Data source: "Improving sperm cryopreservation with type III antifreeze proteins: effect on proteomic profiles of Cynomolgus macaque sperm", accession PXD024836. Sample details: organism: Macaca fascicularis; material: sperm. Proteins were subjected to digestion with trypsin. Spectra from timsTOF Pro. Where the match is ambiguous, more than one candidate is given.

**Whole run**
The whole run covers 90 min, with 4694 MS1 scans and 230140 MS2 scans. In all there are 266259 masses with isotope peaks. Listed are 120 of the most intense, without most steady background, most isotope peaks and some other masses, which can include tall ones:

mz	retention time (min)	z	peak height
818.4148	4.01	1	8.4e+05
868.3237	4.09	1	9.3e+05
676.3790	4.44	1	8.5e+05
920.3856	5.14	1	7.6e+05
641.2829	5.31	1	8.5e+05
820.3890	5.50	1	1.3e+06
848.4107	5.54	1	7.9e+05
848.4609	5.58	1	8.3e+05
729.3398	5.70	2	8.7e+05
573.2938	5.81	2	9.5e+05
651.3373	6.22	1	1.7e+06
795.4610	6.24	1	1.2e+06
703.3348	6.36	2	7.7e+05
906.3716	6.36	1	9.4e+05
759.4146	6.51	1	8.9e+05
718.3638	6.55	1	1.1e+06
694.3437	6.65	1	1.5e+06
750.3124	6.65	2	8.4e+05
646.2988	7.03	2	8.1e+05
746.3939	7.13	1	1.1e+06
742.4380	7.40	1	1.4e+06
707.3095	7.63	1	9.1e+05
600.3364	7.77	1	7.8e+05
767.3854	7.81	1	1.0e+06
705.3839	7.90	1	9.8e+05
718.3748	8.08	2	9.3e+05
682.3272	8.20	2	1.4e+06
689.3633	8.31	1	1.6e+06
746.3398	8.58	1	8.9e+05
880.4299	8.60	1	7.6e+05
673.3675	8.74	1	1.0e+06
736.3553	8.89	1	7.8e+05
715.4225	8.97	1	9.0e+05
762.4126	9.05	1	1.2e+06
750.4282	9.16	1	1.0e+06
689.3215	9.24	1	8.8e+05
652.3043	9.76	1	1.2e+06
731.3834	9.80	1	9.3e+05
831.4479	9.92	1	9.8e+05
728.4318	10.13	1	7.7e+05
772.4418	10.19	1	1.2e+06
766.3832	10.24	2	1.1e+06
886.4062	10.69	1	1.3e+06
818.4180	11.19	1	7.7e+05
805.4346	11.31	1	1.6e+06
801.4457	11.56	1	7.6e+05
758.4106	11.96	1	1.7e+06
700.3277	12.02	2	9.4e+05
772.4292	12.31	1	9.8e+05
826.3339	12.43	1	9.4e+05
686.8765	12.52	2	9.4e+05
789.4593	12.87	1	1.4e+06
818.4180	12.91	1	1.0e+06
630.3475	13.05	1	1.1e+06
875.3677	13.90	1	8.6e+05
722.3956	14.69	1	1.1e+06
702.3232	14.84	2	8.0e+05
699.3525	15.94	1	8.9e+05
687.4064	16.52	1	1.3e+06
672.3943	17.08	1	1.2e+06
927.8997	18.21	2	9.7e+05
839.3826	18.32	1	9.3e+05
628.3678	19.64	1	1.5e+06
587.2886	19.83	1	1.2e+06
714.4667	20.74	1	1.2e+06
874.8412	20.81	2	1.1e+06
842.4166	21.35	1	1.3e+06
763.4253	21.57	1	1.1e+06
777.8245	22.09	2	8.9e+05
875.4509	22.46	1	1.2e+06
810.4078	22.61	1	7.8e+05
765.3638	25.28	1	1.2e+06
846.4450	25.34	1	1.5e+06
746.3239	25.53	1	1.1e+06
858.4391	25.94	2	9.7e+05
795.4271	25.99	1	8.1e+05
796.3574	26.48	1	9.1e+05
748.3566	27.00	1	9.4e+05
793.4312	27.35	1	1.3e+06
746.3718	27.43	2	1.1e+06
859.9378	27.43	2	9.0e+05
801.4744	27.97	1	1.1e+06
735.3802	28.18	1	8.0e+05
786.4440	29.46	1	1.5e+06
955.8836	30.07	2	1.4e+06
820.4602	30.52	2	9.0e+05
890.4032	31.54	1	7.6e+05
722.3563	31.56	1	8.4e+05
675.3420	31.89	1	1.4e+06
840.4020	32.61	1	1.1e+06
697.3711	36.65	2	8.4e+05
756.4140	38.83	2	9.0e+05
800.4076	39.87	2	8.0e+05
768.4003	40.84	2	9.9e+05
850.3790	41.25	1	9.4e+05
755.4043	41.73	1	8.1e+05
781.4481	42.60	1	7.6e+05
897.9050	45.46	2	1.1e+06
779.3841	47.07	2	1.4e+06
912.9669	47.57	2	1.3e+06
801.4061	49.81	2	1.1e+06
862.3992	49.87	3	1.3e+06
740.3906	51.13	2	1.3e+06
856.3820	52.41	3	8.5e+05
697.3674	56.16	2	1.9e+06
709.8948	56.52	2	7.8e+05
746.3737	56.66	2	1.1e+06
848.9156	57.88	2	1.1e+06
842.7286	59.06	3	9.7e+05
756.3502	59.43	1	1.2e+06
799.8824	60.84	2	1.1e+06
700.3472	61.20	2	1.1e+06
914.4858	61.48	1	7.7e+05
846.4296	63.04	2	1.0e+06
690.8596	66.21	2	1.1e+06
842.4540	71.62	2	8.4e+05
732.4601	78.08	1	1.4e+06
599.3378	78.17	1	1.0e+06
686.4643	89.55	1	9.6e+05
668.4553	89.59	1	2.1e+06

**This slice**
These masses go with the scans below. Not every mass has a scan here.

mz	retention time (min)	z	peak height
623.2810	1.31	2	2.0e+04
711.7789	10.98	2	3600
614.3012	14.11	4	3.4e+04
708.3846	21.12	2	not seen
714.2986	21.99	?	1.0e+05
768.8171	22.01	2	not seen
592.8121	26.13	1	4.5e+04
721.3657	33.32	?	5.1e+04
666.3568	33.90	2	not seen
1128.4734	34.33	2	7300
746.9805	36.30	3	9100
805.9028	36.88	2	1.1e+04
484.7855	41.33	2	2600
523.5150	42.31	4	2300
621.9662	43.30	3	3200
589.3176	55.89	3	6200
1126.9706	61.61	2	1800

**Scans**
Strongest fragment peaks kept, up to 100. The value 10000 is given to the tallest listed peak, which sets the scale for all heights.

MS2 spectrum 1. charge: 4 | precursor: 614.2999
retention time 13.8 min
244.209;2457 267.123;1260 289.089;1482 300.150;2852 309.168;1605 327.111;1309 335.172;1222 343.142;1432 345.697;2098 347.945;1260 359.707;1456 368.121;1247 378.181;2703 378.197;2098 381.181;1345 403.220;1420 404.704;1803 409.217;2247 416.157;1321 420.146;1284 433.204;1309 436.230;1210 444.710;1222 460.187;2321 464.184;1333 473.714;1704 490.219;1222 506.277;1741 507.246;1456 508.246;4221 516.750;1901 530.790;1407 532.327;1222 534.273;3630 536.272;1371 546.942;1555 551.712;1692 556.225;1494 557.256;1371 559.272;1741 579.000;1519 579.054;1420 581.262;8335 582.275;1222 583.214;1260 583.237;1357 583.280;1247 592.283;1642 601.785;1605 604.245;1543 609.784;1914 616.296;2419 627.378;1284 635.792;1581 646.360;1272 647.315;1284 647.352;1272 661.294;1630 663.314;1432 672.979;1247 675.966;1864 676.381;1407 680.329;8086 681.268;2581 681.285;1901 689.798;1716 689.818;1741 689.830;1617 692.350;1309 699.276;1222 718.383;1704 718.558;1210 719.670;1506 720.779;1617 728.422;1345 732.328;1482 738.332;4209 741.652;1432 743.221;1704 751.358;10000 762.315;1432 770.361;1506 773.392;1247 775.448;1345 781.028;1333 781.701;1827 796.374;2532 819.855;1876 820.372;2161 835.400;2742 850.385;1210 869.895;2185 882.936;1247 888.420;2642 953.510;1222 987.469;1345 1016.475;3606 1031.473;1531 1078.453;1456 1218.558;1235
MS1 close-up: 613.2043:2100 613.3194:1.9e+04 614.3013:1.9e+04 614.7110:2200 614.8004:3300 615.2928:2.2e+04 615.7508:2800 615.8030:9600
Possible peptides:
* LKGPNHAVSTAC(+57.02)TTGAHAVGDSFR 0.90
Fragment assignments: 751.358: y7, 581.262: y5, 680.329: y6, 738.332: y22 3+, 1016.475: y10, 888.420: y8, 409.217: y3, 609.784: y12 2+, 681.285: y13-NH3 2+, 559.272: y11 2+, 689.818: y13 2+, 718.383: b7, 592.283: b18 3+, 359.707: b7 2+, 663.314: y6-NH3, 781.028: y23 3+, 647.352: b6, 1218.558: y12, 444.710: y8 2+

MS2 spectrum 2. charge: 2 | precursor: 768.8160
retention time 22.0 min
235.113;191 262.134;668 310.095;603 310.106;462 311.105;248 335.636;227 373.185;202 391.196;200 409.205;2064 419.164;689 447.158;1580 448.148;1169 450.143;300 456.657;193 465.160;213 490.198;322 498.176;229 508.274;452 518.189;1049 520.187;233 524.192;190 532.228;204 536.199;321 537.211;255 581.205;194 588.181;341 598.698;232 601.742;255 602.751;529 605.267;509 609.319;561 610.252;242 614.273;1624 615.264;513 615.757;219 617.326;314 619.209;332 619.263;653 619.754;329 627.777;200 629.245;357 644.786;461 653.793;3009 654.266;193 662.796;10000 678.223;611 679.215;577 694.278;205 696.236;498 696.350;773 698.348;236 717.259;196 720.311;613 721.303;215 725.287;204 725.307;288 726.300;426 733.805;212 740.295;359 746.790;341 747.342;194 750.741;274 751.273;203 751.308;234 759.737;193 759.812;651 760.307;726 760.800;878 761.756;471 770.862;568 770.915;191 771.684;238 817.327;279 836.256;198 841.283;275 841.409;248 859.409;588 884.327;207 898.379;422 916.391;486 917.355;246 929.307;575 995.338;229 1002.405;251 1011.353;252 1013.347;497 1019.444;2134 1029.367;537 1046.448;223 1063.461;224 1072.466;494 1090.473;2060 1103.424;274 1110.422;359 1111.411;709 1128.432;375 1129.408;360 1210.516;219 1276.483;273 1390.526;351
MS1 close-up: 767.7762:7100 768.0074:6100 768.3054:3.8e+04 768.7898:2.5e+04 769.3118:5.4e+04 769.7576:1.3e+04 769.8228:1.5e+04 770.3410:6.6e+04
Possible peptides:
* D(-18.01)DPHAC(+57.02)YSTVFDK 0.85
Fragment assignments: 662.796: y11 2+, 653.793: y11-H2O 2+, 1019.444: y8, 409.205: y3, 1090.473: y9, 614.273: y10 2+, 447.158: b4, 518.189: b5, 696.350: y6, 760.307: p-NH3 2+, 419.164: a4, 262.134: y2, 759.812: p-H2O 2+, 720.311: y12 2+, 678.223: b6, 859.409: y7, 609.319: y5, 1029.367: b9, 605.267: y10-H2O 2+, 1072.466: y9-H2O, 310.106: b3, 508.274: y4, 1128.432: b10, 1110.422: b10-H2O, 629.245: b11-H2O 2+, 1390.526: b12, 490.198: a5, 841.283: b7, 1011.353: b9-H2O, 1002.405: y8-NH3, 841.409: y7-H2O, 1210.516: y10-NH3, 391.196: y3-H2O

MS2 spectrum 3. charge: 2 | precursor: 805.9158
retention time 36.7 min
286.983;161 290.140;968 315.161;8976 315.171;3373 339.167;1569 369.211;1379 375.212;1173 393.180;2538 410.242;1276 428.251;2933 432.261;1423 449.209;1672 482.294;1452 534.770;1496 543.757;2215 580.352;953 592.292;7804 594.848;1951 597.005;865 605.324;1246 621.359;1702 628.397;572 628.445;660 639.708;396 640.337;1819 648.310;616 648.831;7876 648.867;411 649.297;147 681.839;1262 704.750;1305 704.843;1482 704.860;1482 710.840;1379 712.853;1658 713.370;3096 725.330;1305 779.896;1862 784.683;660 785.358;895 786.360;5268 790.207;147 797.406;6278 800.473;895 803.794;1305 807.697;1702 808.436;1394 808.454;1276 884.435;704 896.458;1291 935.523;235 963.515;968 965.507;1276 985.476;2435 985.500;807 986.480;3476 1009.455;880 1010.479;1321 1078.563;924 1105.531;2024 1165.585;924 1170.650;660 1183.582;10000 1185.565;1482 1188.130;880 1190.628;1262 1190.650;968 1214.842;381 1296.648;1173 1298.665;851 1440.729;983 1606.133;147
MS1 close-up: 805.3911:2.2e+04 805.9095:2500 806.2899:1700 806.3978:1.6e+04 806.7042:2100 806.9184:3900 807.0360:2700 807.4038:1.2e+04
Possible peptides:
* SVQLPTTVHNIMDR 0.99
Fragment assignments: 1183.582: y10, 648.831: y11 2+, 592.292: y10 2+, 797.406: p-NH3 2+, 315.171: b3, 428.251: b4, 640.337: y11-NH3 2+, 712.853: y12 2+, 534.770: y9-H2O 2+, 410.242: b4-H2O, 808.454: b8-H2O, 1296.648: y11, 290.140: y2, 963.515: b9, 1190.650: b11, 1165.585: y10-H2O, 785.358: y6, 985.500: y8, 884.435: y7, 648.310: y5, 935.523: a9

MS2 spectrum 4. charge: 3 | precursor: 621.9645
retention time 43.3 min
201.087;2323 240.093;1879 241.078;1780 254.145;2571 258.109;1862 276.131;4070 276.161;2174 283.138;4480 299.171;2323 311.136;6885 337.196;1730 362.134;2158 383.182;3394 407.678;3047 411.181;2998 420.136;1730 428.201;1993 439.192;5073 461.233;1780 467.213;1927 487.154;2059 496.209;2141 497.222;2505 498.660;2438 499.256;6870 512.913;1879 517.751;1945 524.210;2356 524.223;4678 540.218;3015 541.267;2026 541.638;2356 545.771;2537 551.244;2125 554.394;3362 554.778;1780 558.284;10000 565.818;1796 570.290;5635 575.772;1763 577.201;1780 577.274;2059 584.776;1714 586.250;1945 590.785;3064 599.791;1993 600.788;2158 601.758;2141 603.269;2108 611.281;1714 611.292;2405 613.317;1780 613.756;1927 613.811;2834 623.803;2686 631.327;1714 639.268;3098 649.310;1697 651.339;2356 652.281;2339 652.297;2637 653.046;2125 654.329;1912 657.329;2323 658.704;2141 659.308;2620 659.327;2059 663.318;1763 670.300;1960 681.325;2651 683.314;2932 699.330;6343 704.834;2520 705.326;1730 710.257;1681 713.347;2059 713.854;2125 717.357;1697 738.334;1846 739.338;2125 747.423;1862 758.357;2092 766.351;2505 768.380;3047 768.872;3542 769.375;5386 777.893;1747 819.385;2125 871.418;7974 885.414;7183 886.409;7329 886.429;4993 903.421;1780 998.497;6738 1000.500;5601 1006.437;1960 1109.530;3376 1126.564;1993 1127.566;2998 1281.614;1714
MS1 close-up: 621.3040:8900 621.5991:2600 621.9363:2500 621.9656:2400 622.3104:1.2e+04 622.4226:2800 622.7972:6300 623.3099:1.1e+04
Possible peptides:
* YFQEAVQLWEAHQSK 0.99
Fragment assignments: 885.414: y7, 311.136: b2, 499.256: y4, 998.497: y8, 699.330: y6, 570.290: y5, 769.375: y13-NH3 2+ 13C, 439.192: b3, 283.138: a2, 768.872: y13-NH3 2+, 1109.530: y9-NH3, 639.268: b5, 768.380: y13-H2O 2+, 681.325: y6-H2O, 704.834: y12-NH3 2+, 713.854: y12 2+ 13C, 713.347: y12 2+, 1126.564: y9, 738.334: b6, 554.778: y9-H2O 2+, 613.317: y10 2+

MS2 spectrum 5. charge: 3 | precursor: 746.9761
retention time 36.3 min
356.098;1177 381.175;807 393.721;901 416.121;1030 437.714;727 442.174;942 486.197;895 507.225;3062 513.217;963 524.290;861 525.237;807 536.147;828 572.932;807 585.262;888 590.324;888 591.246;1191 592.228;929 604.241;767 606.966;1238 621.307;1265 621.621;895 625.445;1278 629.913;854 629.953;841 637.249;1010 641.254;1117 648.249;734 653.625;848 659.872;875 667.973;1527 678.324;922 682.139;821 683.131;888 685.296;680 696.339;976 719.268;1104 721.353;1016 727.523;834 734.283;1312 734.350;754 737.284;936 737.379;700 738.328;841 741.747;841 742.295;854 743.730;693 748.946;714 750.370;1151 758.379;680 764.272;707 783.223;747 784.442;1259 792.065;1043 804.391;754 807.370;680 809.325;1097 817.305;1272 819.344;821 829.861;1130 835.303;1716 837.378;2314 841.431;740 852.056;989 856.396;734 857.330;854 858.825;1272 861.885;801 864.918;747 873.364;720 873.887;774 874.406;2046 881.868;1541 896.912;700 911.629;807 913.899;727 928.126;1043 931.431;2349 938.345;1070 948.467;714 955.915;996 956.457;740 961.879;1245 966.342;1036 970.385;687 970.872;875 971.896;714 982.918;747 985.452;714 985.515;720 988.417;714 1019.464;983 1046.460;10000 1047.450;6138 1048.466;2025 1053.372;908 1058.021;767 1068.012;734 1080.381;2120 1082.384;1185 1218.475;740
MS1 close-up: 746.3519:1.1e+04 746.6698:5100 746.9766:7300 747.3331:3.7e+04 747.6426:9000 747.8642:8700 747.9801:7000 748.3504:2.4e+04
Possible peptides:
* EGIC(+57.02)GSC(+57.02)AMNIN(-17.03)GGNTLAC(+57.02)TR 0.60
* EGIC(+57.02)GSC(+57.02)AMNINGGN(-17.03)TLAC(+57.02)TR 0.15
Fragment assignments, assuming the first: 1046.460: y10, 507.225: y4, 931.431: y9-H2O, 1080.381: b10, 874.406: y8-H2O, 835.303: b8, 881.868: y17-NH3 2+, 817.305: b8-H2O, 961.879: y18-NH3 2+, 938.345: a9, 966.342: b9, 721.353: y6, 442.174: b4-H2O, 738.328: y14 2+, 861.885: y16 2+, 604.241: b6, 437.714: y8-H2O 2+, 764.272: b7, 970.385: y18 2+

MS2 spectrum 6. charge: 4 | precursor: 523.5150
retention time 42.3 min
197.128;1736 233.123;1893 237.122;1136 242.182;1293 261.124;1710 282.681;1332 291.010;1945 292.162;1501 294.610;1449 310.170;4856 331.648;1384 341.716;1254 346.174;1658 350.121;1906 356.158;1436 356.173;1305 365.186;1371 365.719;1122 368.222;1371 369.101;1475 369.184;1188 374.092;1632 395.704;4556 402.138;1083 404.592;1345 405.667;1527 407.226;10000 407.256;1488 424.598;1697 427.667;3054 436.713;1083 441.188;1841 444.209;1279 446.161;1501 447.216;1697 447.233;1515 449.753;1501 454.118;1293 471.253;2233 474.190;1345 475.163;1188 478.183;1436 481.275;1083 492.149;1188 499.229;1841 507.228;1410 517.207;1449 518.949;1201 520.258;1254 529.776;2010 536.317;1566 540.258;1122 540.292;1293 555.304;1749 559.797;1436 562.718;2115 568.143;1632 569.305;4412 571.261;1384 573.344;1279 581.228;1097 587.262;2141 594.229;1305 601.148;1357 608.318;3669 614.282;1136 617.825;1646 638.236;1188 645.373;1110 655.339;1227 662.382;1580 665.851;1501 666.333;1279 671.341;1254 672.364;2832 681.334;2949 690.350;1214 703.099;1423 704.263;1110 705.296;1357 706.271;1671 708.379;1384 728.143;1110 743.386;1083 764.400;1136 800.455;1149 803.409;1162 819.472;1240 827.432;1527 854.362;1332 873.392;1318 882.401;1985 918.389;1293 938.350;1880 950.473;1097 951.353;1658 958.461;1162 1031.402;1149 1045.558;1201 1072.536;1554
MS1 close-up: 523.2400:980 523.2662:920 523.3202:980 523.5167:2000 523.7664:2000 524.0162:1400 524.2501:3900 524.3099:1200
Possible peptides: no confident match

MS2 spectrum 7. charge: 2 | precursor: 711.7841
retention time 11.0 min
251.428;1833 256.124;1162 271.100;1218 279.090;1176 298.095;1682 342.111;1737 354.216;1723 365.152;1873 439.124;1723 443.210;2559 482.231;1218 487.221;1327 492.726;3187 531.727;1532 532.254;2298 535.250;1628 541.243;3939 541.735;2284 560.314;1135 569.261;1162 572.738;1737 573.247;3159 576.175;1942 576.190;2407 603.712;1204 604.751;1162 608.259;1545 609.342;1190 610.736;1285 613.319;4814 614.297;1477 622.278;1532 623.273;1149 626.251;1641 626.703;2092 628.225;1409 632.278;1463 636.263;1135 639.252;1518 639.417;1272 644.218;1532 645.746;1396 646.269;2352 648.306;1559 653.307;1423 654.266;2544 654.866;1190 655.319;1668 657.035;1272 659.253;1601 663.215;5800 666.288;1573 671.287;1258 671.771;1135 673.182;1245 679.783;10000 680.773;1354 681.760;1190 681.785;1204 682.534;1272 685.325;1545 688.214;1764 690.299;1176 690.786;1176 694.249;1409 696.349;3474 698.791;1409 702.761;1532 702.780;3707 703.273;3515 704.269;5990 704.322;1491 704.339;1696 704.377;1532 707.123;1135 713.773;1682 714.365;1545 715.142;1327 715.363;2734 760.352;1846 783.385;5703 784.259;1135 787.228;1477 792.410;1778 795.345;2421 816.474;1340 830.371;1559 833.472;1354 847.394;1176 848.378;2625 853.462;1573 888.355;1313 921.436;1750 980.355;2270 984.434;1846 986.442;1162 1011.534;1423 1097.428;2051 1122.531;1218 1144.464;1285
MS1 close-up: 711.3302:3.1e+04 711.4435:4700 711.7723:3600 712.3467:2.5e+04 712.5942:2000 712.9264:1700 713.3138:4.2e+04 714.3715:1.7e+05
Possible peptides:
* DYC(+57.02)HSM(+15.99)GIMHR 0.99
Fragment assignments: 679.783: p-CH4SO 2+, 663.215: b5, 783.385: y7-CH4SO, 613.319: y5, 702.780: p-H2O 2+, 703.273: p-NH3 2+, 696.349: y6-CH4SO, 492.726: y8 2+, 443.210: y3, 654.266: y10 2+, 576.190: b4, 980.355: b8, 760.352: y6, 984.434: y8, 572.738: y9 2+, 439.124: b3, 830.371: y7-NH3, 645.746: y10-NH3 2+, 1144.464: y9, 279.090: b2, 847.394: y7

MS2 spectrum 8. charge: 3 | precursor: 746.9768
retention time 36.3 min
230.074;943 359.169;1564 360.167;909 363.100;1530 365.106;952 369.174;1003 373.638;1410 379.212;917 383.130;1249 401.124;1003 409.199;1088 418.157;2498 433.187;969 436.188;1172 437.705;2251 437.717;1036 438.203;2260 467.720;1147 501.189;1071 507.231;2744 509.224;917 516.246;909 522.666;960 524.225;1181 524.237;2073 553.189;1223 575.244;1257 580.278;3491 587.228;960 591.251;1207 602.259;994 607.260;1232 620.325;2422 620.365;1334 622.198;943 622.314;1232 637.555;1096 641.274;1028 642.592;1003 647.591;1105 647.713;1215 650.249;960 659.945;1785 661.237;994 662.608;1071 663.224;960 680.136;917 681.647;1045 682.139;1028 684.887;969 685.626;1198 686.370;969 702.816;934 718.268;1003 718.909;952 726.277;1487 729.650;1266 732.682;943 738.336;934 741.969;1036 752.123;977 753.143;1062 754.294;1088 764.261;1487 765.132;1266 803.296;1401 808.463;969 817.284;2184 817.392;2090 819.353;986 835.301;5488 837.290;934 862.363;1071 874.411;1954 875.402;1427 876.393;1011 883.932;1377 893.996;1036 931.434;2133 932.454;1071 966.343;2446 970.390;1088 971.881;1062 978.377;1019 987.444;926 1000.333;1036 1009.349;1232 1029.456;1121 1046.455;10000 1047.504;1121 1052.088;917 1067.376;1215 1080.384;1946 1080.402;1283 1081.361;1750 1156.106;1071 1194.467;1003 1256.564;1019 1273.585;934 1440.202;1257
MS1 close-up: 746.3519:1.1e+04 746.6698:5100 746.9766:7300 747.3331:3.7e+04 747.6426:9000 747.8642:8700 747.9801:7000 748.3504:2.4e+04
Possible peptides:
* EGIC(+57.02)GSC(+57.02)AMNINGGN(-17.03)TLAC(+57.02)TR 0.30
* EGIC(+57.02)GSC(+57.02)AMNIN(-17.03)GGNTLAC(+57.02)TR 0.10
Fragment assignments, assuming the first: 1046.455: y10, 835.301: b8, 580.278: y11 2+, 507.231: y4, 966.343: b9, 438.203: y8 2+, 817.284: b8-H2O, 1080.384: b10, 764.261: b7, 875.402: y8, 970.390: y18 2+, 1256.564: y12-NH3, 369.174: GN(-17.03)TL internal, 702.816: y13 2+, 738.336: y14 2+, 1273.585: y12

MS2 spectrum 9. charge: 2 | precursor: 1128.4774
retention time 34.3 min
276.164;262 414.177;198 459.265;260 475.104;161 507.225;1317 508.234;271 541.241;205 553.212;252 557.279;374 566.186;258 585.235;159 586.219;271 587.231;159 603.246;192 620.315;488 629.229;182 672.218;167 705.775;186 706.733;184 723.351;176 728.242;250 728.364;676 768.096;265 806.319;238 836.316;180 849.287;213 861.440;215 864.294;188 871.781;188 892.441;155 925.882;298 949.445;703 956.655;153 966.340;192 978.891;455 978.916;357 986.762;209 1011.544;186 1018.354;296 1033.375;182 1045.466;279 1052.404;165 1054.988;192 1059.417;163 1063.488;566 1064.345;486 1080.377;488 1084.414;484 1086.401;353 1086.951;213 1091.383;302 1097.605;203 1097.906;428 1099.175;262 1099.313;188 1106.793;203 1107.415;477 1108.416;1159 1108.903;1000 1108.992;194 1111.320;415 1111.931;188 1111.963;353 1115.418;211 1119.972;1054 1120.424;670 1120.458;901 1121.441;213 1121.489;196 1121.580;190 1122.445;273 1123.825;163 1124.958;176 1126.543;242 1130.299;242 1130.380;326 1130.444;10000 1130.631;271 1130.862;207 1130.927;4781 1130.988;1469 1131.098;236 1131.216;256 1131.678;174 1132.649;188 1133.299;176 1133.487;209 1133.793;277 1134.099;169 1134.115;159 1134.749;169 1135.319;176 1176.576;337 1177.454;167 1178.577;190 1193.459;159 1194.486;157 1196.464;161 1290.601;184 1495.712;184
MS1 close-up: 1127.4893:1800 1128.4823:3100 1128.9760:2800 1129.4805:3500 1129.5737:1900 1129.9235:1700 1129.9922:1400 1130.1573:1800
Possible peptides:
* EGIC(+57.02)GSC(+57.02)AMNINGGNTLAC(+57.02)TR 0.90
Fragment assignments: 507.225: y4, 1119.972: p-NH3 2+, 949.445: y9, 1063.488: y10, 620.315: y5, 1080.377: b10, 978.916: y18 2+, 1176.576: y11, 1045.466: y10-H2O, 586.219: b6-H2O, 276.164: y2, 966.340: b9, 1290.601: y12, 1193.459: b11, 892.441: y8

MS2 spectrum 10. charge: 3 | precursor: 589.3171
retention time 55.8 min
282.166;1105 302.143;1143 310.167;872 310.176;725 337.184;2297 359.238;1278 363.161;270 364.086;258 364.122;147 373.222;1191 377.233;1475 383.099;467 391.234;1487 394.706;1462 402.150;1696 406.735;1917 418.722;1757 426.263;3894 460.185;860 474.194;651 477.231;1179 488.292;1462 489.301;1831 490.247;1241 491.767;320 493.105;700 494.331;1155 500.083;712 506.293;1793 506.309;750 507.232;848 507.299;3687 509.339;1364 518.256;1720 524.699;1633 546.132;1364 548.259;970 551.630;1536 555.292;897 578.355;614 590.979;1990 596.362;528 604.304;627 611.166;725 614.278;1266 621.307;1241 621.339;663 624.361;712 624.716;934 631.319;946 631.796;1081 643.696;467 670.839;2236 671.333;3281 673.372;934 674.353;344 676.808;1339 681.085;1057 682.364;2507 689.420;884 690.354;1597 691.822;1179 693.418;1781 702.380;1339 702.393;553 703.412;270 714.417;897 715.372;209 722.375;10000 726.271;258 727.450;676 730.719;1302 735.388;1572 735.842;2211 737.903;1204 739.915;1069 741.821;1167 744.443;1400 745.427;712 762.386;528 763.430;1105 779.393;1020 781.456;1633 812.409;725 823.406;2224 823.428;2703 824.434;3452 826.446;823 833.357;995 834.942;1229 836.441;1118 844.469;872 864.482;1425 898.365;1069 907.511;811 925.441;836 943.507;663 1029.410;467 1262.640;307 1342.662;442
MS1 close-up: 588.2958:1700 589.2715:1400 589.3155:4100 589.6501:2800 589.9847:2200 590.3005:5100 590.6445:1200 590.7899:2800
Possible peptides:
* PSLKPLGSYTTDFLAR 0.99
Fragment assignments: 722.375: y6, 426.263: b4, 823.428: y7, 670.839: y12 2+, 506.293: b5-NH3, 693.418: b7, 518.256: PLGSY internal, 488.292: y4-H2O, 359.238: y3, 834.942: y15 2+, 477.231: TDFL internal, 763.430: b8-NH3, 826.446: y15-NH3 2+, 506.309: y4, 621.339: y5, 943.507: b9, 604.304: y5-NH3

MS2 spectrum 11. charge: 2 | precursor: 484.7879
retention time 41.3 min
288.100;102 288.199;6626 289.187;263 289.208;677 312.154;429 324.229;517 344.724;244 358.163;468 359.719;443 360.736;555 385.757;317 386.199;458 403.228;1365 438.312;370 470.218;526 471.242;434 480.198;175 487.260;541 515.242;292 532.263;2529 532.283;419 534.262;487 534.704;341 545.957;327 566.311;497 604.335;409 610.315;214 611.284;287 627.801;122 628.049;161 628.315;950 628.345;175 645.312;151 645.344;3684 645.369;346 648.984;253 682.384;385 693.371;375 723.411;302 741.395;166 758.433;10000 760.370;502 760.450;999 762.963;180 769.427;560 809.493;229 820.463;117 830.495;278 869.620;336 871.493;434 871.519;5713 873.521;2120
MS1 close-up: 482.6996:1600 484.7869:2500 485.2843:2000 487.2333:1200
Possible peptides:
* PLLIEDIR 0.99
Fragment assignments: 758.433: y6, 288.199: y2, 871.519: y7, 532.263: y4, 403.228: y3, 628.315: y5-NH3, 324.229: b3, 386.199: y3-NH3, 471.242: LIED internal, 645.369: y5, 515.242: y4-NH3, 741.395: y6-NH3

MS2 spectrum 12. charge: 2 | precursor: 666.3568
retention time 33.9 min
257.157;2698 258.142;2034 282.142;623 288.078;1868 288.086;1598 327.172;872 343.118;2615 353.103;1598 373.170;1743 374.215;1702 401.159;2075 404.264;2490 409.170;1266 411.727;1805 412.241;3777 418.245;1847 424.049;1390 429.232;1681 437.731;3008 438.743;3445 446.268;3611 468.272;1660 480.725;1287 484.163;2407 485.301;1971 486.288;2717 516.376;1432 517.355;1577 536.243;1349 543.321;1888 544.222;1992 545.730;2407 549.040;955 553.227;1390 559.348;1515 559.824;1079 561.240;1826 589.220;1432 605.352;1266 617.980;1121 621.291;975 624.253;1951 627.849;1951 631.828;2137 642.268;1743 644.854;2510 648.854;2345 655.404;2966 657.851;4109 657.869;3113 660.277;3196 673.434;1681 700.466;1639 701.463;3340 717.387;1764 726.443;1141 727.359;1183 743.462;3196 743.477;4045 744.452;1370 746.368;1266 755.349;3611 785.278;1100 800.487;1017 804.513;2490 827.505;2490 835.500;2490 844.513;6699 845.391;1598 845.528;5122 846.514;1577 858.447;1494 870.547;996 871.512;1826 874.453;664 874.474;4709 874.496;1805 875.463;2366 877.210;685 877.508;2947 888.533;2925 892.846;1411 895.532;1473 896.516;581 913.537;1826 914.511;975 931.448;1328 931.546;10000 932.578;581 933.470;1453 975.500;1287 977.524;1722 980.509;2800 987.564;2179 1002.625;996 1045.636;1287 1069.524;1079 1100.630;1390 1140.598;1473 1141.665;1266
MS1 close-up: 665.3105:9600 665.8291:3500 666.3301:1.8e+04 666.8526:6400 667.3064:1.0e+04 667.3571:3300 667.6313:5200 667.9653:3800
Possible peptides:
* GDDLSTAILK(+43.01)QK 0.90
Fragment assignments: 931.546: y8, 844.513: y7, 657.851: p-NH3 2+, 743.477: y6, 446.268: y3, 755.349: b8-H2O, 660.277: b7, 655.404: y5-NH3, 257.157: y2-H2O, 827.505: y7-NH3, 401.159: b4, 258.142: y2-NH3, 288.078: b3, 913.537: y8-H2O, 373.170: a4, 642.268: b7-H2O, 559.348: y4, 1141.665: y10-H2O, 726.443: y6-NH3, 914.511: y8-NH3

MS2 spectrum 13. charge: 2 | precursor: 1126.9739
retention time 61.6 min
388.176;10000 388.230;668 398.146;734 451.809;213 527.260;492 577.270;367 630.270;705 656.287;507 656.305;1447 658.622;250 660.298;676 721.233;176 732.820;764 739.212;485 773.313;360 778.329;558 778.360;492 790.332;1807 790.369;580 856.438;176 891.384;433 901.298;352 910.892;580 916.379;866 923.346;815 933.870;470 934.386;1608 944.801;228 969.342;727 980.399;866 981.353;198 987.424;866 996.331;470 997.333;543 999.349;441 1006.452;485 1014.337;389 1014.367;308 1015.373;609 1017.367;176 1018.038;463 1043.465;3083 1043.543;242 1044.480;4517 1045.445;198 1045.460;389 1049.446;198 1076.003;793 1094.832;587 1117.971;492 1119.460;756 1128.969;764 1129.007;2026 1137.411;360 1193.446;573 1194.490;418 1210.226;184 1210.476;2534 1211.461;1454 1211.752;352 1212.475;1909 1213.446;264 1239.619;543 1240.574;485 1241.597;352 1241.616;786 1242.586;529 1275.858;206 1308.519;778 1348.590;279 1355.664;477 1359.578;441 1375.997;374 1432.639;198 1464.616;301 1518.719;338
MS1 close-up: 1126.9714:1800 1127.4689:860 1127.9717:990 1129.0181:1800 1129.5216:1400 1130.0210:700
Possible peptides:
* C(+57.02)WSSDTYNPVPGVMDGVPSAN 0.60
Fragment assignments: 388.176: y4, 1043.465: y11, 1210.476: b10, 790.332: y8, 1193.446: b10-NH3, 997.333: b8-NH3, 1239.619: y13, 1117.971: p-H2O 2+, 996.331: b8-H2O, 773.313: y8-NH3, 1014.367: b8

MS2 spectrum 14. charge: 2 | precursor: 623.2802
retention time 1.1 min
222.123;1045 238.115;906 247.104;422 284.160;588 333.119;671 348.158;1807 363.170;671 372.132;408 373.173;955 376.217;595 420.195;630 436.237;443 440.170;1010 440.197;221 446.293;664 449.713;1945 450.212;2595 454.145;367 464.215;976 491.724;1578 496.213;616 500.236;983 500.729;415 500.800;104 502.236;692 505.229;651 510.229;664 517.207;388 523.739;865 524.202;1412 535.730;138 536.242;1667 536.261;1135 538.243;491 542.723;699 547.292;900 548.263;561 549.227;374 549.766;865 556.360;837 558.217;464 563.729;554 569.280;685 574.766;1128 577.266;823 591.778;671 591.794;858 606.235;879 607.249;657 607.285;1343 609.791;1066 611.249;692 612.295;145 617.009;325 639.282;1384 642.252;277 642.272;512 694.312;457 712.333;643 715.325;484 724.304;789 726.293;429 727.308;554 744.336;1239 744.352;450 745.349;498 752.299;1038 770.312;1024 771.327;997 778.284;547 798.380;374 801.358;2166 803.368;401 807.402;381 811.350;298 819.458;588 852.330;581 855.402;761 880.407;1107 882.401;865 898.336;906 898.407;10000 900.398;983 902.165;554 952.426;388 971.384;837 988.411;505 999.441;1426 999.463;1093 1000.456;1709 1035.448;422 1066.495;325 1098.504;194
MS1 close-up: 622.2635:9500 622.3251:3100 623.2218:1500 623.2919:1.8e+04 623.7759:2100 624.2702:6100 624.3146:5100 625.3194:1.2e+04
Possible peptides:
* M(+15.99)VTPGHAC(+57.02)TQK 0.99
Fragment assignments: 898.407: y8, 801.358: y7, 449.713: y8 2+, 348.158: b3, 536.242: y4, 491.724: y9-NH3 2+, 639.282: b6, 607.285: y5, 880.407: y8-H2O, 999.463: y9, 500.236: y9 2+, 549.766: y10 2+, 502.236: b5, 333.119: AC(+57.02)T internal, 376.217: y3, 284.160: b3-CH4SO, 727.308: y6-NH3, 744.352: y6

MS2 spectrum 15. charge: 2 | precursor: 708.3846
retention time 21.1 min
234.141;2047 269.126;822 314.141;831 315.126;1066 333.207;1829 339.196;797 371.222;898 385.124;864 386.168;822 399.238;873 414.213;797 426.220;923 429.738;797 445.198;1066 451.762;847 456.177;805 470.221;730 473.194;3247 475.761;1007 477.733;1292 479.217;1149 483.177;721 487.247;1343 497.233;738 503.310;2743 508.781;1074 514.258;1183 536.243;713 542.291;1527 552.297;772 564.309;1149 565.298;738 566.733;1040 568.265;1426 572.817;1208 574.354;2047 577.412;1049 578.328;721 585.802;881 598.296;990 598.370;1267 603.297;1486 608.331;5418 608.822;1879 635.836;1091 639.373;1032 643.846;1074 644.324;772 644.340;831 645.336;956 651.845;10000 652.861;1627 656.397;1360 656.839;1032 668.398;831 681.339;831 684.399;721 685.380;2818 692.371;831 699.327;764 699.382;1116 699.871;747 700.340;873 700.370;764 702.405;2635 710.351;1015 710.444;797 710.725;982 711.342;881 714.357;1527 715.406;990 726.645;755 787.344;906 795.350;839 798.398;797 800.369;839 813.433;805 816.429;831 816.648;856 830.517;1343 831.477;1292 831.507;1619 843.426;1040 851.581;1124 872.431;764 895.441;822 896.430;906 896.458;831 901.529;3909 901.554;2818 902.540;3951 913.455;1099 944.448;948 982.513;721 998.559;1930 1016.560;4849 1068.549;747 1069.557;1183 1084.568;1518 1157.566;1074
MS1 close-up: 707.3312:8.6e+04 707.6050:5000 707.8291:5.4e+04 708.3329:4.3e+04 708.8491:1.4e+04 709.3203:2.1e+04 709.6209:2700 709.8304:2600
Possible peptides:
* ISAQDAKQAGLVSK 0.99
Fragment assignments: 651.845: y13 2+, 608.331: y12 2+, 1016.560: y10, 685.380: y7-NH3, 901.554: y9, 503.310: y5, 702.405: y7, 234.141: y2, 574.354: y6, 998.559: y10-H2O, 333.207: y3, 542.291: b11 2+, 714.357: b7, 568.265: b6-H2O, 830.517: y8, 572.817: y11 2+, 564.309: y11-NH3 2+, 699.382: p-H2O 2+, 913.455: b9, 508.781: y10 2+, 315.126: AQD internal, 896.458: b9-NH3, 895.441: b9-H2O, 700.370: p-NH3 2+ 13C, 699.871: p-NH3 2+, 497.233: b5-H2O, 684.399: y7-H2O

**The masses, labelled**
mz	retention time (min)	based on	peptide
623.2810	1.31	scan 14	M(+15.99)VTPGHAC(+57.02)TQK
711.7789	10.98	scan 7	DYC(+57.02)HSM(+15.99)GIMHR
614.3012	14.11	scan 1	LKGPNHAVSTAC(+57.02)TTGAHAVGDSFR
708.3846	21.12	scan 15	ISAQDAKQAGLVSK
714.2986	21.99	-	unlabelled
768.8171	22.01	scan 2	D(-18.01)DPHAC(+57.02)YSTVFDK
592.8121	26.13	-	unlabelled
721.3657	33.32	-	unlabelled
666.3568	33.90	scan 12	GDDLSTAILK(+43.01)QK
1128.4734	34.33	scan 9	EGIC(+57.02)GSC(+57.02)AMNINGGNTLAC(+57.02)TR
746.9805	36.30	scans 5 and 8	EGIC(+57.02)GSC(+57.02)AMNIN(-17.03)GGNTLAC(+57.02)TR (uncertain)
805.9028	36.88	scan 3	SVQLPTTVHNIMDR
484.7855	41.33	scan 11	PLLIEDIR
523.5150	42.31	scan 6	unlabelled
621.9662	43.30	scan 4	YFQEAVQLWEAHQSK
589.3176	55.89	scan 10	PSLKPLGSYTTDFLAR
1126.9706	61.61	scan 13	C(+57.02)WSSDTYNPVPGVMDGVPSAN (uncertain)